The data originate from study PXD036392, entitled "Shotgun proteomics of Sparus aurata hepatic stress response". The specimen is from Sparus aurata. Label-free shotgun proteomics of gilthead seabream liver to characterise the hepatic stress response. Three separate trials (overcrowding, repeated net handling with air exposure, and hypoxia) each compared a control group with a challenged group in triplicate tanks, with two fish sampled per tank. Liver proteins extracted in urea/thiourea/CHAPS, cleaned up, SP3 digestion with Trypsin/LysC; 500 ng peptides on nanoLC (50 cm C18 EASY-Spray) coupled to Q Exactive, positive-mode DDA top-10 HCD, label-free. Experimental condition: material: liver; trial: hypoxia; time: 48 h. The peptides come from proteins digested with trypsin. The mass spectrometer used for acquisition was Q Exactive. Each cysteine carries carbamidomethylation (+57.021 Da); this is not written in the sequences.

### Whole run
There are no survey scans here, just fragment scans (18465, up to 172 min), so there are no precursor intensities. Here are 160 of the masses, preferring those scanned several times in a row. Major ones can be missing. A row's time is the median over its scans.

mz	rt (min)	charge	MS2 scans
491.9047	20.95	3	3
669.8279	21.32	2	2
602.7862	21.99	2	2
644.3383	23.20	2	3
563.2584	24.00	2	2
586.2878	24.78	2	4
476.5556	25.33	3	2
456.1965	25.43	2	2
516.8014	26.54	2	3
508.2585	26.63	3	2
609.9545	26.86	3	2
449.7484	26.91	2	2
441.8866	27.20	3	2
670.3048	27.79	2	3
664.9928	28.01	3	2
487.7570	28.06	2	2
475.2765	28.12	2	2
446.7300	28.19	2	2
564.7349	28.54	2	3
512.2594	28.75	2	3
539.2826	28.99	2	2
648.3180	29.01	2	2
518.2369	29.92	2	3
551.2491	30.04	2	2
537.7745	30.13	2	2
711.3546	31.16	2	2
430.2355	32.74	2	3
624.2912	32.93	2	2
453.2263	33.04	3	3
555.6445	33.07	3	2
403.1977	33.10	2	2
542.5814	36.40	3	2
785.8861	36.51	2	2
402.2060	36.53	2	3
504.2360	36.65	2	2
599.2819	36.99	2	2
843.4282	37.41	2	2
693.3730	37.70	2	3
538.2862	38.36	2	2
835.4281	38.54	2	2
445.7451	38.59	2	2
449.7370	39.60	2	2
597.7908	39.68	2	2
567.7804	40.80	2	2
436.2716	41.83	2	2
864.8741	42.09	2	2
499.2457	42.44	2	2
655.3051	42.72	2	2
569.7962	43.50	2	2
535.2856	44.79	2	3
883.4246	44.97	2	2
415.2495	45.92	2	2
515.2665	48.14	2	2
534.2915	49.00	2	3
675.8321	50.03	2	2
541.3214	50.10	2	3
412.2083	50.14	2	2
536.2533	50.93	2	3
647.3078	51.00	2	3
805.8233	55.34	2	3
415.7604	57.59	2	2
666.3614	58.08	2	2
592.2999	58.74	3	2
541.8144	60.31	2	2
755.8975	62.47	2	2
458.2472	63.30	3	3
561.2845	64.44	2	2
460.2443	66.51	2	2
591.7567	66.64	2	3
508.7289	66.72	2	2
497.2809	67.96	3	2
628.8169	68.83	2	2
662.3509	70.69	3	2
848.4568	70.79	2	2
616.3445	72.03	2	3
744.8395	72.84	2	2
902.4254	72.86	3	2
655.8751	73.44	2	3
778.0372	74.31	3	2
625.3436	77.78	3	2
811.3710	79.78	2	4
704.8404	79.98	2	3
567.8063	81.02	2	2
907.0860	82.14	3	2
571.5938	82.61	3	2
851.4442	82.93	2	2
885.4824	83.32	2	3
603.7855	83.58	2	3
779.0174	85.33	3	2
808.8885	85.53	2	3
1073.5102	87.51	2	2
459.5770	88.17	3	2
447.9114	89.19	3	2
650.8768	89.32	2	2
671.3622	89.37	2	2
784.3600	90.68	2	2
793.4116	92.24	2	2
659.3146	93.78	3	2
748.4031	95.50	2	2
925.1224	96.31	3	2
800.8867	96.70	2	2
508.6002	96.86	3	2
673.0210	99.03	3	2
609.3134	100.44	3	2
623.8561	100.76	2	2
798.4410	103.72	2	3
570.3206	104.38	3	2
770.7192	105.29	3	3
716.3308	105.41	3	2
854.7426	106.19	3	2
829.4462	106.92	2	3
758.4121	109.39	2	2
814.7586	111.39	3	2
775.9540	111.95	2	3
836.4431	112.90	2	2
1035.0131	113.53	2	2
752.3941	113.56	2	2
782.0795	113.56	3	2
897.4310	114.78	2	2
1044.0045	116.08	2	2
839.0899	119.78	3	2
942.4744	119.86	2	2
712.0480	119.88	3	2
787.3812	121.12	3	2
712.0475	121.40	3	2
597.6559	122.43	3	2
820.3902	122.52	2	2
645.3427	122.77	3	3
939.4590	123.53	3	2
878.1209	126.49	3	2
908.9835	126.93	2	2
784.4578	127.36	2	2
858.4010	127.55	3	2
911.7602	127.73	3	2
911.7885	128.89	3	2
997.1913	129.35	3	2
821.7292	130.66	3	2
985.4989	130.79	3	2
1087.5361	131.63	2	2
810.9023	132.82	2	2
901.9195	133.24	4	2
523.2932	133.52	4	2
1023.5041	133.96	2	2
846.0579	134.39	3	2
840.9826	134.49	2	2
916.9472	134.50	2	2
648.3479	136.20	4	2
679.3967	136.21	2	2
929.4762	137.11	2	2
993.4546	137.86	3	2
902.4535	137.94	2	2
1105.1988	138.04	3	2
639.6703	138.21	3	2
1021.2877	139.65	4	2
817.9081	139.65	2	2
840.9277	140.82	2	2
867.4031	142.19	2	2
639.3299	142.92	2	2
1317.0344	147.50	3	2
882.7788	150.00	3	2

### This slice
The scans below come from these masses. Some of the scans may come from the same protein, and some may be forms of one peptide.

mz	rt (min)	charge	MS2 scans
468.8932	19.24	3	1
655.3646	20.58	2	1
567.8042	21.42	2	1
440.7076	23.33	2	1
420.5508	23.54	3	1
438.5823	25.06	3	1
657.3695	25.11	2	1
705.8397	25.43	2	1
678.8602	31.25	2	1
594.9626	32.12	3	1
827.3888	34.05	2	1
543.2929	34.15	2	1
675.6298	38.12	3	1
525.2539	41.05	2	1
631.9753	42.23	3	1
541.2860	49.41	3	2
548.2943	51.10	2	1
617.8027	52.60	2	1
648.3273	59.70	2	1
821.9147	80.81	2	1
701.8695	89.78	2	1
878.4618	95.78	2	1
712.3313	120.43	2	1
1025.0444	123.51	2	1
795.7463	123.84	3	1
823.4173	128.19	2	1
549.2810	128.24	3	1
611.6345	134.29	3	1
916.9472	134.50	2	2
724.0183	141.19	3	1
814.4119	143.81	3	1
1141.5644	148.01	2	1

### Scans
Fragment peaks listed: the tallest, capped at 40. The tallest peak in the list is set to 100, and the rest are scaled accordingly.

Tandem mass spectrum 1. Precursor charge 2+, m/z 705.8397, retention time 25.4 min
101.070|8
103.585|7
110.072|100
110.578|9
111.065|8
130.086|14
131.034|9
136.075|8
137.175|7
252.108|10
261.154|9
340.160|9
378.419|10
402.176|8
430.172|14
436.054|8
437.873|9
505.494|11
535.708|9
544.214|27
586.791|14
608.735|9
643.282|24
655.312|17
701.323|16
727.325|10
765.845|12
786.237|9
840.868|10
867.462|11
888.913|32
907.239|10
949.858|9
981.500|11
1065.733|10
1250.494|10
Matches:
#1 [Formyl]-TYHNVIAGEHNK, 0.40
Source protein: chymotrypsin (Q4QY74), if the peptide is right
Fragment matches:
101.070|8 (?)
103.585|7 (?)
110.072|100 (immonium H)
110.578|9 (?)
111.065|8 (?)
130.086|14 (y1-NH3)
131.034|9 (?)
136.075|8 (immonium Y)
137.175|7 (?)
252.108|10 (internal HN)
261.154|9 (y2)
340.160|9 (?)
378.419|10 (?)
402.176|8 (a3)
430.172|14 (b3)
436.054|8 (?)
437.873|9 (?)
505.494|11 (?)
535.708|9 (?)
544.214|27 (b4)
586.791|14 (?)
608.735|9 (?)
643.282|24 (b5)
655.312|17 (y6)
701.323|16 (?)
727.325|10 (?)
765.845|12 (?)
786.237|9 (?)
840.868|10 (?)
867.462|11 (y8)
888.913|32 (?)
907.239|10 (?)
949.858|9 (?)
981.500|11 (y9)
1065.733|10 (?)
1250.494|10 (?)

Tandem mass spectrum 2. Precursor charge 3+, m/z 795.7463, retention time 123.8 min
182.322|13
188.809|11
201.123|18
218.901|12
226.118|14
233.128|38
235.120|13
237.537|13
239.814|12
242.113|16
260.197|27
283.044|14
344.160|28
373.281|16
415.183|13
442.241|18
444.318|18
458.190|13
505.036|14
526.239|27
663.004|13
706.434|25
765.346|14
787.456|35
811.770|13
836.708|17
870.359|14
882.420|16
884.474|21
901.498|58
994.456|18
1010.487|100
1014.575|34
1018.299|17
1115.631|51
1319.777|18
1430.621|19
Matches:
#1 VFTHPQWNPYTINN[Deamidated]DIALIK, 0.80
Source protein: chymotrypsin (Q4QY74), if the peptide is right
Fragment matches:
182.322|13 (?)
188.809|11 (?)
201.123|18 (?)
218.901|12 (?)
226.118|14 (internal PQ)
233.128|38 (?)
235.120|13 (internal HP)
237.537|13 (?)
239.814|12 (?)
242.113|16 (?)
260.197|27 (y2)
283.044|14 (?)
344.160|28 (?)
373.281|16 (y3)
415.183|13 (internal N[Deamidated]DIA)
442.241|18 (?)
444.318|18 (y4)
458.190|13 (internal INN[Deamidated]D)
505.036|14 (?)
526.239|27 (internal PQWN)
663.004|13 (?)
706.434|25 (?)
765.346|14 (?)
787.456|35 (y7)
811.770|13 (?)
836.708|17 (?)
870.359|14 (?)
882.420|16 (?)
884.474|21 (y8-NH3)
901.498|58 (y8)
994.456|18 (?)
1010.487|100 (b8)
1014.575|34 (y9)
1018.299|17 (?)
1115.631|51 (y10)
1319.777|18 (?)
1430.621|19 (?)

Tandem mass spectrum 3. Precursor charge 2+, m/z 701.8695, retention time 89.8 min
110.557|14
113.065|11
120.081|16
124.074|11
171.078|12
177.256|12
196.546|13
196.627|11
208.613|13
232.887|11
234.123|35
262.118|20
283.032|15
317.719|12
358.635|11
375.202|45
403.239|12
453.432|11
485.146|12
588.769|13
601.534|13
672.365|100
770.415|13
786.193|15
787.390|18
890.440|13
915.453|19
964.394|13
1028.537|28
Matches:
#1 NFLLQDPETVAR, 0.90
Source protein: a variant or close relative of Serine hydroxymethyltransferase (SHMT2, A0A671VP96)
Fragment matches:
110.557|14 (?)
113.065|11 (?)
120.081|16 (immonium F)
124.074|11 (?)
171.078|12 (?)
177.256|12 (?)
196.546|13 (?)
196.627|11 (?)
208.613|13 (?)
232.887|11 (?)
234.123|35 (a2)
262.118|20 (b2)
283.032|15 (?)
317.719|12 (?)
358.635|11 (?)
375.202|45 (b3)
403.239|12 (?)
453.432|11 (?)
485.146|12 (?)
588.769|13 (?)
601.534|13 (?)
672.365|100 (y6)
770.415|13 (?)
786.193|15 (?)
787.390|18 (y7)
890.440|13 (?)
915.453|19 (y8)
964.394|13 (?)
1028.537|28 (y9)

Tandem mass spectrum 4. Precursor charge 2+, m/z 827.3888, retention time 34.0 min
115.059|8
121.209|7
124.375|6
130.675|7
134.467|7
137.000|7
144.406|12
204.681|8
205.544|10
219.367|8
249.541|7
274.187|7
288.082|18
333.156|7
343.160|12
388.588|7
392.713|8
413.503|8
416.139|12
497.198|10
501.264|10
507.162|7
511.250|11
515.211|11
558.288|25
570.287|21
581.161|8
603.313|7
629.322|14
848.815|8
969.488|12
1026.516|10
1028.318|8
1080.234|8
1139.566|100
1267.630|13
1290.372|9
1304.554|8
Matches:
#1 DGDVGAP[Oxidation]GPSGVAGPAGEK, 0.40
Source protein: Collagen, type I, alpha 1b (COL1A1, A0A671YFV1), if the peptide is right
Fragment matches:
115.059|8 (?)
121.209|7 (?)
124.375|6 (?)
130.675|7 (?)
134.467|7 (?)
137.000|7 (?)
144.406|12 (?)
204.681|8 (?)
205.544|10 (?)
219.367|8 (?)
249.541|7 (?)
274.187|7 (?)
288.082|18 (b3)
333.156|7 (?)
343.160|12 (internal DVGA)
388.588|7 (?)
392.713|8 (?)
413.503|8 (?)
416.139|12 (?)
497.198|10 (b6-H2O)
501.264|10 (y5)
507.162|7 (?)
511.250|11 (internal P[Oxidation]GPSGV)
515.211|11 (b6)
558.288|25 (y6)
570.287|21 (y13²⁺)
581.161|8 (?)
603.313|7 (?)
629.322|14 (y7)
848.815|8 (?)
969.488|12 (y11)
1026.516|10 (y12)
1028.318|8 (?)
1080.234|8 (?)
1139.566|100 (y13)
1267.630|13 (y15)
1290.372|9 (?)
1304.554|8 (?)

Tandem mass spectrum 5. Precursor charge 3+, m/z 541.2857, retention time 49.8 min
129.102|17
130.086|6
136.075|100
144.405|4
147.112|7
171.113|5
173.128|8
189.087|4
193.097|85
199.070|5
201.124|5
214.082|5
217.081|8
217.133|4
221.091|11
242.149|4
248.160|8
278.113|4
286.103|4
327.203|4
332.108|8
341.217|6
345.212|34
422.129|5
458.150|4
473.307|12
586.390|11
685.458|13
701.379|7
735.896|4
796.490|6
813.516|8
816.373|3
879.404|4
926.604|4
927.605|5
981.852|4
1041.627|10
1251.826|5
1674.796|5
Matches:
#1 GYGSSEDIQVLKPTK, 0.99
Source protein: chymotrypsin (Q4QY74)
Fragment matches:
129.102|17 (y1-H2O)
130.086|6 (y1-NH3)
136.075|100 (immonium Y)
144.405|4 (?)
147.112|7 (y1)
171.113|5 (?)
173.128|8 (?)
189.087|4 (internal SE-CO)
193.097|85 (a2)
199.070|5 (internal SE-H2O)
201.124|5 (?)
214.082|5 (?)
217.081|8 (internal SE)
217.133|4 (?)
221.091|11 (b2)
242.149|4 (internal IQ)
248.160|8 (y2)
278.113|4 (b3)
286.103|4 (?)
327.203|4 (y3-H2O)
332.108|8 (internal SED)
341.217|6 (internal IQV)
345.212|34 (y3)
422.129|5 (?)
458.150|4 (?)
473.307|12 (y4)
586.390|11 (y5)
685.458|13 (y6)
701.379|7 (y13²⁺)
735.896|4 (?)
796.490|6 (y7-NH3)
813.516|8 (y7)
816.373|3 (?)
879.404|4 (?)
926.604|4 (y8)
927.605|5 (y8 isotope)
981.852|4 (?)
1041.627|10 (y9)
1251.826|5 (?)
1674.796|5 (?)

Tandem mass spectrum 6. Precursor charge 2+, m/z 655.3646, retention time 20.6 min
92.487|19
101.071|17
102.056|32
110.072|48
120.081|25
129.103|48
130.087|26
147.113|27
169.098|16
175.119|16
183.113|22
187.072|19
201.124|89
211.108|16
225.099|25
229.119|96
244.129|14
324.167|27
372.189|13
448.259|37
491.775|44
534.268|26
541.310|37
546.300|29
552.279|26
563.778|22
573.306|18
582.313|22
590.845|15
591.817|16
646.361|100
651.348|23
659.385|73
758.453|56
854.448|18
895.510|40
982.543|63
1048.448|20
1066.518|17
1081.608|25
Matches:
#1 EVVSHVIRQDK, 0.99
Source protein: 4-hydroxyphenylpyruvate dioxygenase (hpda, A0A671TRB6)
Fragment matches:
92.487|19 (?)
101.071|17 (immonium Q)
102.056|32 (a1)
110.072|48 (immonium H)
120.081|25 (?)
129.103|48 (y1-H2O)
130.087|26 (y1-NH3)
147.113|27 (y1)
169.098|16 (?)
175.119|16 (?)
183.113|22 (?)
187.072|19 (?)
201.124|89 (a2)
211.108|16 (b2-H2O)
225.099|25 (internal SH)
229.119|96 (b2)
244.129|14 (y2-H2O)
324.167|27 (internal VSH)
372.189|13 (y3-H2O)
448.259|37 (y7²⁺)
491.775|44 (y8²⁺)
534.268|26 (b5-H2O)
541.310|37 (y9²⁺)
546.300|29 (y4)
552.279|26 (b5)
563.778|22 (?)
573.306|18 (b10-H2O²⁺)
582.313|22 (b10²⁺)
590.845|15 (y10²⁺)
591.817|16 (?)
646.361|100 (p-H2O²⁺)
651.348|23 (b6)
659.385|73 (y5)
758.453|56 (y6)
854.448|18 (?)
895.510|40 (y7)
982.543|63 (y8)
1048.448|20 (?)
1066.518|17 (?)
1081.608|25 (y9)

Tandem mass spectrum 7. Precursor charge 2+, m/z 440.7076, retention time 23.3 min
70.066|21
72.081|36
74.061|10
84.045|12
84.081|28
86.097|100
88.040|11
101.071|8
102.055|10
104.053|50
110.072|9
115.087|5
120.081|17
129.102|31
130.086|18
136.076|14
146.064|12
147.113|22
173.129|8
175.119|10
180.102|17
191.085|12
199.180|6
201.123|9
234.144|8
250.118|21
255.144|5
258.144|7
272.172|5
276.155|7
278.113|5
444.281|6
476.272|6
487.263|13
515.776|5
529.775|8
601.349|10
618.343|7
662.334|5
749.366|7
Matches:
#1 MSADSIEK, 0.99
Source protein: Malignant T-cell-amplified sequence (MCTS2, A0A671WDS0)
Fragment matches:
70.066|21 (?)
72.081|36 (?)
74.061|10 (?)
84.045|12 (immonium E-H2O)
84.081|28 (immonium K-NH3)
86.097|100 (immonium L/I)
88.040|11 (immonium D)
101.071|8 (?)
102.055|10 (immonium E)
104.053|50 (immonium M)
110.072|9 (?)
115.087|5 (?)
120.081|17 (?)
129.102|31 (y1-H2O)
130.086|18 (y1-NH3)
136.076|14 (?)
146.064|12 (?)
147.113|22 (y1)
173.129|8 (?)
175.119|10 (?)
180.102|17 (?)
191.085|12 (a2)
199.180|6 (?)
201.123|9 (?)
234.144|8 (?)
250.118|21 (?)
255.144|5 (?)
258.144|7 (y2-H2O)
272.172|5 (?)
276.155|7 (y2)
278.113|5 (?)
444.281|6 (?)
476.272|6 (y4)
487.263|13 (?)
515.776|5 (?)
529.775|8 (?)
601.349|10 (?)
618.343|7 (?)
662.334|5 (y6)
749.366|7 (y7)

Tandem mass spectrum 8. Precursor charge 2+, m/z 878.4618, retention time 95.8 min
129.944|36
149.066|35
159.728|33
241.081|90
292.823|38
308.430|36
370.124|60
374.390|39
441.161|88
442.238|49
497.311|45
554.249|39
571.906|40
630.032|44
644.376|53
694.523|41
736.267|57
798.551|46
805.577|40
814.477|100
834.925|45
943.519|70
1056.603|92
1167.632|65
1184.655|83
Matches:
#1 EEEAIQLEGLNAAQIK, 0.90
Source protein: Endoplasmin (HSP90B1, A0A671XH81)
Fragment matches:
129.944|36 (?)
149.066|35 (?)
159.728|33 (?)
241.081|90 (b2-H2O)
292.823|38 (?)
308.430|36 (?)
370.124|60 (b3-H2O)
374.390|39 (?)
441.161|88 (b4-H2O)
442.238|49 (?)
497.311|45 (?)
554.249|39 (b5-H2O)
571.906|40 (?)
630.032|44 (?)
644.376|53 (y6)
694.523|41 (?)
736.267|57 (?)
798.551|46 (?)
805.577|40 (?)
814.477|100 (y8)
834.925|45 (?)
943.519|70 (y9)
1056.603|92 (y10)
1167.632|65 (y11-NH3)
1184.655|83 (y11)

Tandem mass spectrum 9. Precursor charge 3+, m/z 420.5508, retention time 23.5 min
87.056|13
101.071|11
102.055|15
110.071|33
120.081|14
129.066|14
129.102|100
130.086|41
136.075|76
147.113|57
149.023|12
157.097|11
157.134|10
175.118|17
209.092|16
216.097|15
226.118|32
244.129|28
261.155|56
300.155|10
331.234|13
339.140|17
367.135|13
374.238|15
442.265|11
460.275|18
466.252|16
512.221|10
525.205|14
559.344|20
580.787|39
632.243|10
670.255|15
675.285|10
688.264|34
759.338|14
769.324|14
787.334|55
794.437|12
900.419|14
Matches:
#1 VGGDHGTYVINK, 0.99
Source protein: Frataxin, mitochondrial (FXN, A0A671VJA1)
Fragment matches:
87.056|13 (immonium N)
101.071|11 (?)
102.055|15 (?)
110.071|33 (immonium H)
120.081|14 (?)
129.066|14 (?)
129.102|100 (a2)
130.086|41 (y1-NH3)
136.075|76 (immonium Y)
147.113|57 (y1)
149.023|12 (?)
157.097|11 (b2)
157.134|10 (?)
175.118|17 (?)
209.092|16 (?)
216.097|15 (?)
226.118|32 (?)
244.129|28 (y2-NH3)
261.155|56 (y2)
300.155|10 (?)
331.234|13 (?)
339.140|17 (?)
367.135|13 (internal GGDH)
374.238|15 (y3)
442.265|11 (?)
460.275|18 (?)
466.252|16 (y8²⁺)
512.221|10 (?)
525.205|14 (?)
559.344|20 (?)
580.787|39 (y11²⁺)
632.243|10 (?)
670.255|15 (?)
675.285|10 (?)
688.264|34 (?)
759.338|14 (a8)
769.324|14 (b8-H2O)
787.334|55 (b8)
794.437|12 (y7)
900.419|14 (?)
Further peaks fit a co-eluting peptide: ERCEGAVEALK, 3+, precursor 421.21. Ions: 331.23 (y3), 460.28 (y4), 559.34 (y5), 632.24 (b5)

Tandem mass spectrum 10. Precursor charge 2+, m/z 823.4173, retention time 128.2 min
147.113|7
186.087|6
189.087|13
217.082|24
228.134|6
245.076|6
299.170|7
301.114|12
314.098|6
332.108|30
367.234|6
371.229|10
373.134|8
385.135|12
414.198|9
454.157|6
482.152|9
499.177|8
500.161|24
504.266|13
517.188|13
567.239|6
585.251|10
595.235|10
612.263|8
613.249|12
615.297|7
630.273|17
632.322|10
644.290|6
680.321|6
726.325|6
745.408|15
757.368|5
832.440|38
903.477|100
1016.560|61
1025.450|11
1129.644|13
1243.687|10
Matches:
#1 SEDANLIASLQDELK, 0.99
Source protein: Ribosome binding protein 1a (RRBP1, A0A671YV38)
Fragment matches:
147.113|7 (y1)
186.087|6 (internal AN)
189.087|13 (a2)
217.082|24 (b2)
228.134|6 (internal NL)
245.076|6 (internal ED)
299.170|7 (internal ANL)
301.114|12 (internal DAN)
314.098|6 (b3-H2O)
332.108|30 (b3)
367.234|6 (?)
371.229|10 (y3-H2O)
373.134|8 (internal QDE)
385.135|12 (b4-H2O)
414.198|9 (internal DANL)
454.157|6 (?)
482.152|9 (?)
499.177|8 (b5-H2O)
500.161|24 (b5-NH3)
504.266|13 (y4)
517.188|13 (b5)
567.239|6 (?)
585.251|10 (?)
595.235|10 (?)
612.263|8 (b6-H2O)
613.249|12 (b6-NH3)
615.297|7 (y5-NH3)
630.273|17 (b6)
632.322|10 (y5)
644.290|6 (?)
680.321|6 (?)
726.325|6 (b7-NH3)
745.408|15 (y6)
757.368|5 (?)
832.440|38 (y7)
903.477|100 (y8)
1016.560|61 (y9)
1025.450|11 (?)
1129.644|13 (y10)
1243.687|10 (y11)

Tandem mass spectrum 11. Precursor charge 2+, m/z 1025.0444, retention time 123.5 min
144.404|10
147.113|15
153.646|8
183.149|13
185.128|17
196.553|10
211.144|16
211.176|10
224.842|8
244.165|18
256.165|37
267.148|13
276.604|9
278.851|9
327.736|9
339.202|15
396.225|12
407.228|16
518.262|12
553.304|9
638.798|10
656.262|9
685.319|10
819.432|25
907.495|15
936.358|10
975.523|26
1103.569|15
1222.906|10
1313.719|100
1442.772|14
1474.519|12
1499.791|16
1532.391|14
Matches:
#1 IAAFFGEPIQGVGGAVQYPK, 0.99
Source protein: Alanine--glyoxylate aminotransferase 2, mitochondrial (AGXT2, A0A671W0F8)
Fragment matches:
144.404|10 (?)
147.113|15 (y1)
153.646|8 (?)
183.149|13 (internal PI-CO)
185.128|17 (b2)
196.553|10 (?)
211.144|16 (internal PI)
211.176|10 (?)
224.842|8 (?)
244.165|18 (y2)
256.165|37 (b3)
267.148|13 (?)
276.604|9 (?)
278.851|9 (?)
327.736|9 (?)
339.202|15 (internal PIQ)
396.225|12 (internal PIQG)
407.228|16 (y3)
518.262|12 (y4-NH3)
553.304|9 (?)
638.798|10 (?)
656.262|9 (?)
685.319|10 (?)
819.432|25 (y8)
907.495|15 (?)
936.358|10 (?)
975.523|26 (y10)
1103.569|15 (?)
1222.906|10 (?)
1313.719|100 (y13)
1442.772|14 (y14)
1474.519|12 (?)
1499.791|16 (y15)
1532.391|14 (?)

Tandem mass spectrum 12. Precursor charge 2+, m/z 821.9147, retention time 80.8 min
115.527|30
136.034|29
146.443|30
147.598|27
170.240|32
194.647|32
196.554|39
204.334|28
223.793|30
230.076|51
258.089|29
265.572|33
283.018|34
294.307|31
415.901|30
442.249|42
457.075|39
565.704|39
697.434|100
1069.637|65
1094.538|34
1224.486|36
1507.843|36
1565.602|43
Matches:
#1 NDSPCGTTIGPILAAR, 0.60
Source protein: Aspartyl aminopeptidase (DNPEP, A0A671YVA6), if the peptide is right
Fragment matches:
115.527|30 (?)
136.034|29 (?)
146.443|30 (?)
147.598|27 (?)
170.240|32 (?)
194.647|32 (?)
196.554|39 (?)
204.334|28 (?)
223.793|30 (?)
230.076|51 (b2)
258.089|29 (?)
265.572|33 (?)
283.018|34 (?)
294.307|31 (?)
415.901|30 (?)
442.249|42 (?)
457.075|39 (?)
565.704|39 (?)
697.434|100 (y7)
1069.637|65 (y11)
1094.538|34 (?)
1224.486|36 (?)
1507.843|36 (?)
1565.602|43 (?)

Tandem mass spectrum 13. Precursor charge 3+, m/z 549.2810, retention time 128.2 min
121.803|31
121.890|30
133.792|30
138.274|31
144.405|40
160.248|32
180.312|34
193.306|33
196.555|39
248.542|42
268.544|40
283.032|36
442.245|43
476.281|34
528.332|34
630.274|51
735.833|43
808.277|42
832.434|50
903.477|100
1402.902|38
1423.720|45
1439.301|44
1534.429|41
The same neutral mass as scan 10, at another charge and at about the same time. The peaks in common include scan 10's b6, y7 and y8.
Matches:
#1 SEDANLIASLQDELK, 0.60
Source protein: Ribosome binding protein 1a (RRBP1, A0A671YV38), if the peptide is right
Fragment matches:
121.803|31 (?)
121.890|30 (?)
133.792|30 (?)
138.274|31 (?)
144.405|40 (?)
160.248|32 (?)
180.312|34 (?)
193.306|33 (?)
196.555|39 (?)
248.542|42 (?)
268.544|40 (?)
283.032|36 (?)
442.245|43 (?)
476.281|34 (?)
528.332|34 (?)
630.274|51 (b6)
735.833|43 (?)
808.277|42 (?)
832.434|50 (y7)
903.477|100 (y8)
1402.902|38 (?)
1423.720|45 (?)
1439.301|44 (?)
1534.429|41 (?)

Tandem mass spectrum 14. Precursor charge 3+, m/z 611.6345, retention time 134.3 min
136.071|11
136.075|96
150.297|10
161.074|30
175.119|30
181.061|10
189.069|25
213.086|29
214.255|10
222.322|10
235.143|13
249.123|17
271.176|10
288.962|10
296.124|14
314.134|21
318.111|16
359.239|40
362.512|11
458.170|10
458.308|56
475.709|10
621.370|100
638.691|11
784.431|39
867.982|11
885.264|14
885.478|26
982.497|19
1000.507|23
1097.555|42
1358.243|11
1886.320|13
Matches:
#1 GMEFLSAPDTYYVALR, 0.99
Source protein: 4-hydroxyphenylpyruvate dioxygenase (hpda, A0A671TRB6)
Fragment matches:
136.071|11 (?)
136.075|96 (immonium Y)
150.297|10 (?)
161.074|30 (a2)
175.119|30 (y1)
181.061|10 (?)
189.069|25 (b2)
213.086|29 (internal PD)
214.255|10 (?)
222.322|10 (?)
235.143|13 (?)
249.123|17 (?)
271.176|10 (y2-NH3)
288.962|10 (?)
296.124|14 (internal PDT-H2O)
314.134|21 (internal PDT)
318.111|16 (b3)
359.239|40 (y3)
362.512|11 (?)
458.170|10 (?)
458.308|56 (y4)
475.709|10 (?)
621.370|100 (y5)
638.691|11 (?)
784.431|39 (y6)
867.982|11 (?)
885.264|14 (?)
885.478|26 (y7)
982.497|19 (y8-H2O)
1000.507|23 (y8)
1097.555|42 (y9)
1358.243|11 (?)
1886.320|13 (?)

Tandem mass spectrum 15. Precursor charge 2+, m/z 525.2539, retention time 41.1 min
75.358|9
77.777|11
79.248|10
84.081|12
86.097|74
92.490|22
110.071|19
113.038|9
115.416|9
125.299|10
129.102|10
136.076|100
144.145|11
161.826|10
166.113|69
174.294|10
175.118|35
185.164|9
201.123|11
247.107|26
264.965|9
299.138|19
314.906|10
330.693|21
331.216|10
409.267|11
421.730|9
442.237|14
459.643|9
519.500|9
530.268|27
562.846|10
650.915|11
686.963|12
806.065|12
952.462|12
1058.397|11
Matches: not identified

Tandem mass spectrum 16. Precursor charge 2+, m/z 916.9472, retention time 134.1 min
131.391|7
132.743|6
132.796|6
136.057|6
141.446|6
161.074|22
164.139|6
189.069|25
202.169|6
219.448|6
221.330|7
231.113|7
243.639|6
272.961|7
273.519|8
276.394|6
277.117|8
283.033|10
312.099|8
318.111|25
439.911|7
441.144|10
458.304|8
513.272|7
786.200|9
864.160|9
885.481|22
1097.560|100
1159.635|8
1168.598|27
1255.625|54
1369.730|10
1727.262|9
Same neutral mass as scan 14, at another charge and at about the same time. The peaks in common include that scan's b2, b3, y4, y7 and y9.
Matches:
#1 GMEFLSAPDTYYVALR, 0.90
Source protein: 4-hydroxyphenylpyruvate dioxygenase (hpda, A0A671TRB6)
Fragment matches:
131.391|7 (?)
132.743|6 (?)
132.796|6 (?)
136.057|6 (?)
141.446|6 (?)
161.074|22 (a2)
164.139|6 (?)
189.069|25 (b2)
202.169|6 (?)
219.448|6 (?)
221.330|7 (?)
231.113|7 (?)
243.639|6 (?)
272.961|7 (?)
273.519|8 (?)
276.394|6 (?)
277.117|8 (internal EF)
283.033|10 (?)
312.099|8 (?)
318.111|25 (b3)
439.911|7 (?)
441.144|10 (?)
458.304|8 (y4)
513.272|7 (?)
786.200|9 (?)
864.160|9 (?)
885.481|22 (y7)
1097.560|100 (y9)
1159.635|8 (?)
1168.598|27 (y10)
1255.625|54 (y11)
1369.730|10 (?)
1727.262|9 (?)

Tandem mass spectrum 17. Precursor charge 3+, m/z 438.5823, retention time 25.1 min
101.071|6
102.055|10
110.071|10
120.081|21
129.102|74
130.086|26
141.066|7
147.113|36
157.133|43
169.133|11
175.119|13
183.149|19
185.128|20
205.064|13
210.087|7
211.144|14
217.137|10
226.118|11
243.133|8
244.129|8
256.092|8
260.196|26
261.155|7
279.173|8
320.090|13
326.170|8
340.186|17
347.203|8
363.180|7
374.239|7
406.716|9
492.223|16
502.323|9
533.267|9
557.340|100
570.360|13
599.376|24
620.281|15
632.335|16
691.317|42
Matches:
#1 KVDKDEPLELK, 0.90
Source protein: Cytochrome P450 3A (LOC115579252, A0A671TVE8)
Fragment matches:
101.071|6 (?)
102.055|10 (immonium E)
110.071|10 (?)
120.081|21 (?)
129.102|74 (y1-H2O)
130.086|26 (y1-NH3)
141.066|7 (?)
147.113|36 (y1)
157.133|43 (?)
169.133|11 (?)
175.119|13 (?)
183.149|19 (?)
185.128|20 (?)
205.064|13 (?)
210.087|7 (?)
211.144|14 (b2-NH3)
217.137|10 (?)
226.118|11 (?)
243.133|8 (?)
244.129|8 (?)
256.092|8 (?)
260.196|26 (y2)
261.155|7 (?)
279.173|8 (?)
320.090|13 (?)
326.170|8 (b3-NH3)
340.186|17 (internal EPL)
347.203|8 (?)
363.180|7 (?)
374.239|7 (?)
406.716|9 (?)
492.223|16 (?)
502.323|9 (y4)
533.267|9 (?)
557.340|100 (?)
570.360|13 (?)
599.376|24 (y5)
620.281|15 (?)
632.335|16 (?)
691.317|42 (?)

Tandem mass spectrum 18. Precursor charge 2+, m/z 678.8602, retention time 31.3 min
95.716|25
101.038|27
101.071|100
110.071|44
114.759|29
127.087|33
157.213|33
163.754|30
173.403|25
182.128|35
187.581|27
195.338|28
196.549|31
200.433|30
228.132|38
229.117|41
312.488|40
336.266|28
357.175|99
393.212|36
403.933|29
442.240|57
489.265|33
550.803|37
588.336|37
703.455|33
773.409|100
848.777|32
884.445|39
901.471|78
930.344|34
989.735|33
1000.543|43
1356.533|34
Matches:
#1 LDQVQGQVNEVK, 0.99
Source protein: Si:ch73-234b20.5 (si:ch73-234b20.5, A0A671WKH8)
Fragment matches:
95.716|25 (?)
101.038|27 (?)
101.071|100 (immonium Q)
110.071|44 (?)
114.759|29 (?)
127.087|33 (?)
157.213|33 (?)
163.754|30 (?)
173.403|25 (?)
182.128|35 (?)
187.581|27 (?)
195.338|28 (?)
196.549|31 (?)
200.433|30 (?)
228.132|38 (?)
229.117|41 (b2)
312.488|40 (?)
336.266|28 (?)
357.175|99 (b3)
393.212|36 (?)
403.933|29 (?)
442.240|57 (?)
489.265|33 (y4)
550.803|37 (?)
588.336|37 (y5)
703.455|33 (?)
773.409|100 (y7)
848.777|32 (?)
884.445|39 (y8-NH3)
901.471|78 (y8)
930.344|34 (?)
989.735|33 (?)
1000.543|43 (y9)
1356.533|34 (?)

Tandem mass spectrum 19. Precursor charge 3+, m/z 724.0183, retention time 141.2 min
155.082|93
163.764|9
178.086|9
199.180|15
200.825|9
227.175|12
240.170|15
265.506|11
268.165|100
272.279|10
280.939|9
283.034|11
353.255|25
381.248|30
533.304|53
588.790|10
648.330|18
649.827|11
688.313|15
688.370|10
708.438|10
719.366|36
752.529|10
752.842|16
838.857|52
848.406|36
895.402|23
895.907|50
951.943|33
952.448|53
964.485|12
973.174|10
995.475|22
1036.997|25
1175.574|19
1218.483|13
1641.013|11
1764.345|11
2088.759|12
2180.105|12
Matches:
#1 PGILLGDEFPNFEADTTVGR with a sodium ion in place of a proton (+21.982 Da) (unlocalised), 0.90
Source protein: Peroxiredoxin-6 (prdx6, A0A671V7L5)
Fragment matches:
155.082|93 (b2)
163.764|9 (?)
178.086|9 (?)
199.180|15 (internal IL-CO)
200.825|9 (?)
227.175|12 (internal IL)
240.170|15 (a3)
265.506|11 (?)
268.165|100 (b3)
272.279|10 (?)
280.939|9 (?)
283.034|11 (?)
353.255|25 (a4)
381.248|30 (b4)
533.304|53 (y5)
588.790|10 (?)
648.330|18 (y6)
649.827|11 (?)
688.313|15 (?)
688.370|10 (?)
708.438|10 (?)
719.366|36 (y7)
752.529|10 (?)
752.842|16 (y13²⁺)
838.857|52 (y15²⁺)
848.406|36 (y8)
895.402|23 (y16²⁺)
895.907|50 (?)
951.943|33 (y17²⁺)
952.448|53 (y17²⁺ isotope)
964.485|12 (b9)
973.174|10 (?)
995.475|22 (y9)
1036.997|25 (y19²⁺)
1175.574|19 (b11)
1218.483|13 (?)
1641.013|11 (?)
1764.345|11 (?)
2088.759|12 (?)
2180.105|12 (?)

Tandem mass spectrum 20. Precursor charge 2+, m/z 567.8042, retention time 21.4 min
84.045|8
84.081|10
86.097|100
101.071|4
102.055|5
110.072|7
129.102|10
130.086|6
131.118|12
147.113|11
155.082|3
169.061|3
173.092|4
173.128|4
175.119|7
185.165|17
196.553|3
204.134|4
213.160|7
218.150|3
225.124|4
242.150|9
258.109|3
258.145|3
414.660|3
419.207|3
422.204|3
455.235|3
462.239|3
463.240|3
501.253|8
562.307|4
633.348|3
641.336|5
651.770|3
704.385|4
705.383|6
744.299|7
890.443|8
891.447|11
Matches: no confident match

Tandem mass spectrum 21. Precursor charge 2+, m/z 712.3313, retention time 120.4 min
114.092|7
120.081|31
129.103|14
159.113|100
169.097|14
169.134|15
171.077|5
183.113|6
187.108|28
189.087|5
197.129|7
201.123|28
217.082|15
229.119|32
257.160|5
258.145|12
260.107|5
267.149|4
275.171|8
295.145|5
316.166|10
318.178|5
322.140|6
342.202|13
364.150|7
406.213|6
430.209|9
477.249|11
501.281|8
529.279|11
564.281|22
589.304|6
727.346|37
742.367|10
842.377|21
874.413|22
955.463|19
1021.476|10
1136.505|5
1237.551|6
Matches:
#1 SVTDFFYSAMQK, 0.99
Source protein: Cytochrome P450 3A (LOC115579252, A0A671TVE8)
Fragment matches:
114.092|7 (?)
120.081|31 (immonium F)
129.103|14 (y1-H2O)
159.113|100 (a2)
169.097|14 (b2-H2O)
169.134|15 (?)
171.077|5 (?)
183.113|6 (internal VT-H2O)
187.108|28 (b2)
189.087|5 (internal TD-CO)
197.129|7 (?)
201.123|28 (internal VT)
217.082|15 (internal TD)
229.119|32 (?)
257.160|5 (y2-H2O)
258.145|12 (y2-NH3)
260.107|5 (internal MQ)
267.149|4 (internal FF-CO)
275.171|8 (y2)
295.145|5 (internal FF)
316.166|10 (?)
318.178|5 (?)
322.140|6 (internal YSA)
342.202|13 (?)
364.150|7 (internal TDF)
406.213|6 (y3)
430.209|9 (?)
477.249|11 (y4)
501.281|8 (?)
529.279|11 (?)
564.281|22 (y5)
589.304|6 (?)
727.346|37 (y6)
742.367|10 (?)
842.377|21 (b7-H2O)
874.413|22 (y7)
955.463|19 (?)
1021.476|10 (y8)
1136.505|5 (y9)
1237.551|6 (y10)

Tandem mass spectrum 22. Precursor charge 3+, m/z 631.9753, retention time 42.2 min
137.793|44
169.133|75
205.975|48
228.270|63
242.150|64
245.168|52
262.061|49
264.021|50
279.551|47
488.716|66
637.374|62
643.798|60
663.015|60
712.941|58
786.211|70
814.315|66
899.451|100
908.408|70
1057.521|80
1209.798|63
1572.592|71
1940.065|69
Matches:
#1 QLGCGHAISAPTNAHFGR, 0.60
Source protein: Soluble scavenger receptor cysteine-rich domain-containing protein SSC5D (LOC115573554, A0A671VY82), if the peptide is right
Fragment matches:
137.793|44 (?)
169.133|75 (?)
205.975|48 (?)
228.270|63 (?)
242.150|64 (b2)
245.168|52 (?)
262.061|49 (?)
264.021|50 (?)
279.551|47 (?)
488.716|66 (?)
637.374|62 (?)
643.798|60 (?)
663.015|60 (?)
712.941|58 (?)
786.211|70 (?)
814.315|66 (?)
899.451|100 (y8)
908.408|70 (?)
1057.521|80 (y10)
1209.798|63 (?)
1572.592|71 (?)
1940.065|69 (?)

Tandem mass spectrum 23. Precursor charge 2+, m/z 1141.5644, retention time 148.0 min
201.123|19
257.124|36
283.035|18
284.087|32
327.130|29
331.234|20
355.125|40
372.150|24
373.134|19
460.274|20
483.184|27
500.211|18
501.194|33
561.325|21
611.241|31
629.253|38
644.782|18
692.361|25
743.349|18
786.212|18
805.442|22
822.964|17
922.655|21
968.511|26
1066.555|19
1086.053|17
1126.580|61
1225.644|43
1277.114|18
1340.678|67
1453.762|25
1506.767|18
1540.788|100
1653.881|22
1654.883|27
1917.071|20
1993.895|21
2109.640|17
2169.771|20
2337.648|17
Matches:
#1 EDGAQQISLDVGTYLMTELAK, 0.99
Source protein: Alanine--glyoxylate aminotransferase 2, mitochondrial (AGXT2, A0A671W0F8)
Fragment matches:
201.123|19 (y2-NH3)
257.124|36 (internal QQ)
283.035|18 (?)
284.087|32 (b3-H2O)
327.130|29 (?)
331.234|20 (y3)
355.125|40 (b4-H2O)
372.150|24 (internal DGAQ)
373.134|19 (b4)
460.274|20 (y4)
483.184|27 (b5-H2O)
500.211|18 (?)
501.194|33 (b5)
561.325|21 (y5)
611.241|31 (b6-H2O)
629.253|38 (b6)
644.782|18 (?)
692.361|25 (y6)
743.349|18 (?)
786.212|18 (?)
805.442|22 (y7)
822.964|17 (?)
922.655|21 (?)
968.511|26 (y8)
1066.555|19 (?)
1086.053|17 (?)
1126.580|61 (y10)
1225.644|43 (y11)
1277.114|18 (?)
1340.678|67 (y12)
1453.762|25 (y13)
1506.767|18 (?)
1540.788|100 (y14)
1653.881|22 (y15)
1654.883|27 (y15 isotope)
1917.071|20 (?)
1993.895|21 (?)
2109.640|17 (?)
2169.771|20 (?)
2337.648|17 (?)

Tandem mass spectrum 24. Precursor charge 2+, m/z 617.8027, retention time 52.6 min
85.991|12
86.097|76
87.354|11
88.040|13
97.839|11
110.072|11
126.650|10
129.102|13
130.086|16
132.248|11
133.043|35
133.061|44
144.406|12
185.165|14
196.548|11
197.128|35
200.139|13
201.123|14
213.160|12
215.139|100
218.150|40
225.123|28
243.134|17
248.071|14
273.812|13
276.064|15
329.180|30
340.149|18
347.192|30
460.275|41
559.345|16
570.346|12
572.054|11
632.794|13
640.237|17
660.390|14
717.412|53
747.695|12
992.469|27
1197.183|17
Matches:
#1 EIDCGTVLEAK, 0.99
Source protein: a variant or close relative of Soluble scavenger receptor cysteine-rich domain-containing protein SSC5D (LOC115573554, A0A671VY82)
Fragment matches:
85.991|12 (?)
86.097|76 (immonium L/I)
87.354|11 (?)
88.040|13 (immonium D)
97.839|11 (?)
110.072|11 (?)
126.650|10 (?)
129.102|13 (y1-H2O)
130.086|16 (y1-NH3)
132.248|11 (?)
133.043|35 (immonium C(cam))
133.061|44 (?)
144.406|12 (?)
185.165|14 (internal VL-CO)
196.548|11 (?)
197.128|35 (?)
200.139|13 (y2-H2O)
201.123|14 (y2-NH3)
213.160|12 (internal VL)
215.139|100 (a2)
218.150|40 (y2)
225.123|28 (b2-H2O)
243.134|17 (b2)
248.071|14 (internal DC-CO)
273.812|13 (?)
276.064|15 (internal DC)
329.180|30 (y3-H2O)
340.149|18 (b3-H2O)
347.192|30 (y3)
460.275|41 (y4)
559.345|16 (y5)
570.346|12 (?)
572.054|11 (?)
632.794|13 (?)
640.237|17 (?)
660.390|14 (y6)
717.412|53 (y7)
747.695|12 (?)
992.469|27 (y9)
1197.183|17 (?)

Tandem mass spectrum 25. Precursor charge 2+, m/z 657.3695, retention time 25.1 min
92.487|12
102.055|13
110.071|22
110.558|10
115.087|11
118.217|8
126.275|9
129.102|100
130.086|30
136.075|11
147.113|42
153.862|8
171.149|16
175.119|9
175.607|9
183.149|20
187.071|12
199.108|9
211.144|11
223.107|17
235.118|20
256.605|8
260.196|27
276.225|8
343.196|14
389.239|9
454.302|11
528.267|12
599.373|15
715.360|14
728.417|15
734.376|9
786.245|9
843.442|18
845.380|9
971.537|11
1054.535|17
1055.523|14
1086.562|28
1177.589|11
Same neutral mass as scan 17, at another charge and at about the same time. Shared peaks include that scan's y1, y2 and y5.
Matches:
#1 KVDKDEPLELK, 0.99
Source protein: Cytochrome P450 3A (LOC115579252, A0A671TVE8)
Fragment matches:
92.487|12 (?)
102.055|13 (immonium E)
110.071|22 (?)
110.558|10 (?)
115.087|11 (?)
118.217|8 (?)
126.275|9 (?)
129.102|100 (y1-H2O)
130.086|30 (y1-NH3)
136.075|11 (?)
147.113|42 (y1)
153.862|8 (?)
171.149|16 (?)
175.119|9 (?)
175.607|9 (?)
183.149|20 (?)
187.071|12 (?)
199.108|9 (?)
211.144|11 (b2-NH3)
223.107|17 (?)
235.118|20 (?)
256.605|8 (?)
260.196|27 (y2)
276.225|8 (?)
343.196|14 (b3)
389.239|9 (y3)
454.302|11 (?)
528.267|12 (?)
599.373|15 (y5)
715.360|14 (b6)
728.417|15 (y6)
734.376|9 (?)
786.245|9 (?)
843.442|18 (y7)
845.380|9 (?)
971.537|11 (y8)
1054.535|17 (b9)
1055.523|14 (?)
1086.562|28 (y9)
1177.589|11 (?)

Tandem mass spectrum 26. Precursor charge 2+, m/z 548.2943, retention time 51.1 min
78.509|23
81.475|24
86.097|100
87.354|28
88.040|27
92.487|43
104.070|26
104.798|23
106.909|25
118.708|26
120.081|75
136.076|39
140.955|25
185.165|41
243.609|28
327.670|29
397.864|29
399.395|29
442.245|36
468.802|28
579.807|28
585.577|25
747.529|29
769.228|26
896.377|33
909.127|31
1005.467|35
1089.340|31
Matches: unassigned

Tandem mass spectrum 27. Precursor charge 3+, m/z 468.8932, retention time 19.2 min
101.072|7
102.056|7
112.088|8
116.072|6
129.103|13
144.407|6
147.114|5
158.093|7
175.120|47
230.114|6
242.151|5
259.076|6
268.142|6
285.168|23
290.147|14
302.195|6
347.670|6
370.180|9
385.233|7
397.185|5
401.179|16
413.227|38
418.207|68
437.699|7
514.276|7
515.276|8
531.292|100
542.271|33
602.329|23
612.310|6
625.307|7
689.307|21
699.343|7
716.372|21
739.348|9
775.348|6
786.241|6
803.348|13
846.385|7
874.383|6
Matches:
#1 RQQEM[Oxidation]NALQDR, 0.99
Source protein: Ribosome binding protein 1a (RRBP1, A0A671YV38)
Fragment matches:
101.072|7 (immonium Q)
102.056|7 (immonium E)
112.088|8 (immonium R-NH3)
116.072|6 (?)
129.103|13 (?)
144.407|6 (?)
147.114|5 (?)
158.093|7 (y1-NH3)
175.120|47 (y1)
230.114|6 (?)
242.151|5 (internal LQ)
259.076|6 (?)
268.142|6 (b2-NH3)
285.168|23 (b2)
290.147|14 (y2)
302.195|6 (?)
347.670|6 (?)
370.180|9 (?)
385.233|7 (a3)
397.185|5 (?)
401.179|16 (y3-NH3)
413.227|38 (b3)
418.207|68 (y3)
437.699|7 (b7²⁺)
514.276|7 (a4)
515.276|8 (?)
531.292|100 (y4)
542.271|33 (b4)
602.329|23 (y5)
612.310|6 (?)
625.307|7 (b5-CH4SO)
689.307|21 (b5)
699.343|7 (y6-NH3)
716.372|21 (y6)
739.348|9 (b6-CH4SO)
775.348|6 (?)
786.241|6 (?)
803.348|13 (b6)
846.385|7 (y7-NH3)
874.383|6 (b7)

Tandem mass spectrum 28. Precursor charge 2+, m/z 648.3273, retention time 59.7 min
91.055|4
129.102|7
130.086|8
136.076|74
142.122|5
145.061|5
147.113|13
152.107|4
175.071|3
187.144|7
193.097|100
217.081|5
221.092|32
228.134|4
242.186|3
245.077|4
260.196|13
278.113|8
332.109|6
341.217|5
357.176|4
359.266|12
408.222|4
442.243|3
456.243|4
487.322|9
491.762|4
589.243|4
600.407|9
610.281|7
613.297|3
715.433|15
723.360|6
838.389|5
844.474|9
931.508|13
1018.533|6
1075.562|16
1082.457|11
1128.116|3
Compared with scan 5, this peptide measures about 326.20 Da lighter. The peaks in common include scan 5's b2, b3 and y1. Shifted by that mass: that scan's y5 to 260.20 (y2 here), y6 to 359.27 (y3 here), y7 to 487.32 (y4 here), y8 to 600.41 (y5 here), y9 to 715.43 (y6 here).
Matches:
#1 GYGSSEDIQVLK, 0.99
Source protein: chymotrypsin (Q4QY74)
Fragment matches:
91.055|4 (?)
129.102|7 (y1-H2O)
130.086|8 (y1-NH3)
136.076|74 (immonium Y)
142.122|5 (?)
145.061|5 (internal GS)
147.113|13 (y1)
152.107|4 (?)
175.071|3 (internal SS)
187.144|7 (?)
193.097|100 (a2)
217.081|5 (internal SE)
221.092|32 (b2)
228.134|4 (internal QV)
242.186|3 (y2-H2O)
245.077|4 (internal ED)
260.196|13 (y2)
278.113|8 (b3)
332.109|6 (internal SED)
341.217|5 (internal IQV)
357.176|4 (internal DIQ)
359.266|12 (y3)
408.222|4 (?)
442.243|3 (?)
456.243|4 (internal DIQV)
487.322|9 (y4)
491.762|4 (?)
589.243|4 (?)
600.407|9 (y5)
610.281|7 (?)
613.297|3 (?)
715.433|15 (y6)
723.360|6 (?)
838.389|5 (?)
844.474|9 (y7)
931.508|13 (y8)
1018.533|6 (y9)
1075.562|16 (y10)
1082.457|11 (?)
1128.116|3 (?)

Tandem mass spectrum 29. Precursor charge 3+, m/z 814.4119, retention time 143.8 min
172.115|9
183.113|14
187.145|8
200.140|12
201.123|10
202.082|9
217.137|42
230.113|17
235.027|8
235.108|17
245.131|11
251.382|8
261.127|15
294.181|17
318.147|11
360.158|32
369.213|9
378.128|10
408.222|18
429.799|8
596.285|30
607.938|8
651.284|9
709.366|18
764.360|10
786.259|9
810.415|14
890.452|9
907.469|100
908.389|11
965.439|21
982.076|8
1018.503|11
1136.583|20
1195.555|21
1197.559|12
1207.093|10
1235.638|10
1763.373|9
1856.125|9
Matches:
#1 MLDFSGLSNLQVTQPTIGMNFK, 0.99
Source protein: a variant or close relative of Small ribosomal subunit protein eS17 (RPS17, A0A671TLV1)
Fragment matches:
172.115|9 (?)
183.113|14 (internal LS-H2O)
187.145|8 (?)
200.140|12 (?)
201.123|10 (internal LS)
202.082|9 (internal SN)
217.137|42 (a2)
230.113|17 (internal TQ)
235.027|8 (?)
235.108|17 (internal FS)
245.131|11 (b2)
251.382|8 (?)
261.127|15 (?)
294.181|17 (y2)
318.147|11 (?)
360.158|32 (b3)
369.213|9 (internal PTIG)
378.128|10 (?)
408.222|18 (y3)
429.799|8 (?)
596.285|30 (y5)
607.938|8 (?)
651.284|9 (b6)
709.366|18 (y6)
764.360|10 (b7)
786.259|9 (?)
810.415|14 (y7)
890.452|9 (?)
907.469|100 (y8)
908.389|11 (?)
965.439|21 (b9)
982.076|8 (?)
1018.503|11 (y9-NH3)
1136.583|20 (y10)
1195.555|21 (?)
1197.559|12 (?)
1207.093|10 (?)
1235.638|10 (y11)
1763.373|9 (?)
1856.125|9 (?)

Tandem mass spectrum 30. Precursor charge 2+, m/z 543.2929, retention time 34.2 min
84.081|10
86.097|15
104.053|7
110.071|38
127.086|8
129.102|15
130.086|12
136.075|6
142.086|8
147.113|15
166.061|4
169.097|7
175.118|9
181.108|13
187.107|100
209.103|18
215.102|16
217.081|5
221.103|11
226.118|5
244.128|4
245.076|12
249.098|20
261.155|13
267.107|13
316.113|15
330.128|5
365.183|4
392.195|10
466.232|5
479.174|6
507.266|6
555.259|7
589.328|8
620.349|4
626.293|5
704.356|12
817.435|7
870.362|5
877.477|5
Matches:
#1 HAANLLTSMK, 0.99
Source protein: Cytochrome P450 3A (LOC115579252, A0A671TVE8)
Fragment matches:
84.081|10 (immonium K-NH3)
86.097|15 (immonium L/I)
104.053|7 (immonium M)
110.071|38 (immonium H)
127.086|8 (?)
129.102|15 (y1-H2O)
130.086|12 (y1-NH3)
136.075|6 (?)
142.086|8 (?)
147.113|15 (y1)
166.061|4 (?)
169.097|7 (?)
175.118|9 (?)
181.108|13 (a2)
187.107|100 (?)
209.103|18 (b2)
215.102|16 (?)
217.081|5 (?)
221.103|11 (?)
226.118|5 (?)
244.128|4 (?)
245.076|12 (?)
249.098|20 (?)
261.155|13 (?)
267.107|13 (?)
316.113|15 (?)
330.128|5 (?)
365.183|4 (y3)
392.195|10 (?)
466.232|5 (y4)
479.174|6 (?)
507.266|6 (b5)
555.259|7 (?)
589.328|8 (?)
620.349|4 (b6)
626.293|5 (?)
704.356|12 (?)
817.435|7 (?)
870.362|5 (?)
877.477|5 (y8)
Further peaks fit a co-eluting peptide: DVDEAYMNK, 2+, precursor 542.73. Ions: 215.10 (b2), 261.16 (y2), 330.13 (b3), 392.20 (y3), 555.26 (y4), 626.29 (y5), 870.36 (y7)

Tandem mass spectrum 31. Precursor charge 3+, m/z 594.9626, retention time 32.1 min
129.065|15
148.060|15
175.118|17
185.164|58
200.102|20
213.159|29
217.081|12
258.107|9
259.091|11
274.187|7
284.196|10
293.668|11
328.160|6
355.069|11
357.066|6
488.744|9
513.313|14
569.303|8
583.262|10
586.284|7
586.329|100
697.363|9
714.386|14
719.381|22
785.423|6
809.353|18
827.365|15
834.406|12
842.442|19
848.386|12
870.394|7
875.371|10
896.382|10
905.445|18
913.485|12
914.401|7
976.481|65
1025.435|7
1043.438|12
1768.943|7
Matches:
#1 AQQEQN[Deamidated]GLAGAQPSQVR, 0.85
Source protein: Ribosome binding protein 1a (RRBP1, A0A671YV38)
Fragment matches:
129.065|15 (?)
148.060|15 (?)
175.118|17 (y1)
185.164|58 (?)
200.102|20 (b2)
213.159|29 (?)
217.081|12 (?)
258.107|9 (?)
259.091|11 (?)
274.187|7 (y2)
284.196|10 (?)
293.668|11 (y5²⁺)
328.160|6 (b3)
355.069|11 (?)
357.066|6 (?)
488.744|9 (?)
513.313|14 (?)
569.303|8 (y5-NH3)
583.262|10 (?)
586.284|7 (?)
586.329|100 (y5)
697.363|9 (y6-NH3)
714.386|14 (y6)
719.381|22 (?)
785.423|6 (y7)
809.353|18 (?)
827.365|15 (?)
834.406|12 (?)
842.442|19 (y8)
848.386|12 (?)
870.394|7 (b8)
875.371|10 (?)
896.382|10 (?)
905.445|18 (?)
913.485|12 (y9)
914.401|7 (?)
976.481|65 (?)
1025.435|7 (?)
1043.438|12 (?)
1768.943|7 (?)

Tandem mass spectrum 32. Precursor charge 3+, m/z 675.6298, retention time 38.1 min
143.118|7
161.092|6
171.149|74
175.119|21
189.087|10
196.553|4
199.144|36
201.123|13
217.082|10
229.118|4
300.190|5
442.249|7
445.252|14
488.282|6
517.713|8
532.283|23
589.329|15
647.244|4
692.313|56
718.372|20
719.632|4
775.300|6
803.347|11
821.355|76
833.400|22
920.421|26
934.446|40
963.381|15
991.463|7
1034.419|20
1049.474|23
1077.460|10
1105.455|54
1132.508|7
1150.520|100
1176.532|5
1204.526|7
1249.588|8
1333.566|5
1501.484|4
Matches:
#1 TSNDRMEEAAVECSGNVR, 0.99
Source protein: Soluble scavenger receptor cysteine-rich domain-containing protein SSC5D (LOC115573554, A0A671VY82)
Fragment matches:
143.118|7 (?)
161.092|6 (a2)
171.149|74 (?)
175.119|21 (y1)
189.087|10 (b2)
196.553|4 (?)
199.144|36 (?)
201.123|13 (internal VE-CO)
217.082|10 (?)
229.118|4 (internal VE)
300.190|5 (?)
442.249|7 (?)
445.252|14 (y4)
488.282|6 (?)
517.713|8 (b9²⁺)
532.283|23 (y5)
589.329|15 (?)
647.244|4 (?)
692.313|56 (y6)
718.372|20 (?)
719.632|4 (?)
775.300|6 (?)
803.347|11 (y7-H2O)
821.355|76 (y7)
833.400|22 (?)
920.421|26 (y8)
934.446|40 (?)
963.381|15 (b8)
991.463|7 (y9)
1034.419|20 (b9)
1049.474|23 (?)
1077.460|10 (a10)
1105.455|54 (b10)
1132.508|7 (?)
1150.520|100 (?)
1176.532|5 (a11)
1204.526|7 (b11)
1249.588|8 (?)
1333.566|5 (b12)
1501.484|4 (?)

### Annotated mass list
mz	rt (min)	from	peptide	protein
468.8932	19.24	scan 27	RQQEM[Oxidation]NALQDR	RRBP1
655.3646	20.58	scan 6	EVVSHVIRQDK	hpda
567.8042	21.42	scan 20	no label	-
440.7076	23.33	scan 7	MSADSIEK	MCTS2
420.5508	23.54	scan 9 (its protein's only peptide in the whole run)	VGGDHGTYVINK	FXN (rests on one peptide)
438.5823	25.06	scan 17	KVDKDEPLELK	Cytochrome P450 3A (A0A671TVE8)
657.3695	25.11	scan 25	KVDKDEPLELK	Cytochrome P450 3A (A0A671TVE8)
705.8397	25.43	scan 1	[Formyl]-TYHNVIAGEHNK (only a guess)	chymotrypsin (Q4QY74), if the peptide is right
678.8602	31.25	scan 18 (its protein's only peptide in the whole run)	LDQVQGQVNEVK	si:ch73-234b20.5 (rests on one peptide)
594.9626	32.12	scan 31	AQQEQN[Deamidated]GLAGAQPSQVR	RRBP1
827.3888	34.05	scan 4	DGDVGAP[Oxidation]GPSGVAGPAGEK (only a guess)	COL1A1, if the peptide is right
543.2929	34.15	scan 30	HAANLLTSMK	Cytochrome P450 3A (A0A671TVE8)
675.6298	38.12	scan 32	TSNDRMEEAAVECSGNVR	Soluble scavenger receptor cysteine-rich domain-containing protein SSC5D (A0A671VY82)
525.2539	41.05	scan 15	no label	-
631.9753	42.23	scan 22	QLGCGHAISAPTNAHFGR (uncertain)	Soluble scavenger receptor cysteine-rich domain-containing protein SSC5D (A0A671VY82), if the peptide is right
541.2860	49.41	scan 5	GYGSSEDIQVLKPTK	chymotrypsin (Q4QY74)
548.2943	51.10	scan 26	no label	-
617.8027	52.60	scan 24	EIDCGTVLEAK	a variant or close relative of Soluble scavenger receptor cysteine-rich domain-containing protein SSC5D (A0A671VY82)
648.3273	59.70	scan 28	GYGSSEDIQVLK	chymotrypsin (Q4QY74)
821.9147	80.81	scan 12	NDSPCGTTIGPILAAR (uncertain)	DNPEP, if the peptide is right
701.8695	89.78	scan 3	NFLLQDPETVAR	a variant or close relative of SHMT2
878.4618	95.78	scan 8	EEEAIQLEGLNAAQIK	HSP90B1
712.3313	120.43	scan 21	SVTDFFYSAMQK	Cytochrome P450 3A (A0A671TVE8)
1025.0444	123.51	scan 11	IAAFFGEPIQGVGGAVQYPK	AGXT2
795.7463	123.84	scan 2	VFTHPQWNPYTINN[Deamidated]DIALIK (uncertain)	chymotrypsin (Q4QY74), if the peptide is right
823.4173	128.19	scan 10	SEDANLIASLQDELK	RRBP1
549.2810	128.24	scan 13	SEDANLIASLQDELK (uncertain)	RRBP1, if the peptide is right
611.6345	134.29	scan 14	GMEFLSAPDTYYVALR	hpda
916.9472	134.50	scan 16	GMEFLSAPDTYYVALR	hpda
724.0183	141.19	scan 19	PGILLGDEFPNFEADTTVGR, carrying a sodium ion in place of a proton (+21.982 Da) at an undetermined site	prdx6
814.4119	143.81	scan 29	MLDFSGLSNLQVTQPTIGMNFK	a variant or close relative of RPS17
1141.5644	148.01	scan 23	EDGAQQISLDVGTYLMTELAK	AGXT2

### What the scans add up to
- Scans 5 and 28: 2 peptides of chymotrypsin (Q4QY74). These scans cover residues 51-65 of its 223 residues. Scans 1 and 2 may belong here too.
- Scans 6, 14 and 16: 2 peptides of 4-hydroxyphenylpyruvate dioxygenase (hpda, A0A671TRB6). These scans cover residues 56-66 and 286-301 of its 395 residues.
- Scans 10, 27 and 31: 3 peptides of Ribosome binding protein 1a (RRBP1, A0A671YV38). These scans cover residues 416-426, 685-699 and 957-973 of its 1092 residues. Scan 13 may belong here too.
- Scans 11 and 23: 2 peptides of Alanine--glyoxylate aminotransferase 2, mitochondrial (AGXT2, A0A671W0F8). These scans cover residues 286-305 and 404-424 of its 516 residues.
- Scans 17, 21, 25 and 30: 3 peptides of Cytochrome P450 3A (LOC115579252, A0A671TVE8). These scans cover residues 152-161, 163-173 and 244-255 of its 512 residues.
- Scans 24 and 32: 2 peptides of Soluble scavenger receptor cysteine-rich domain-containing protein SSC5D (LOC115573554, A0A671VY82) or of its close relatives. Scan 22 may belong here too.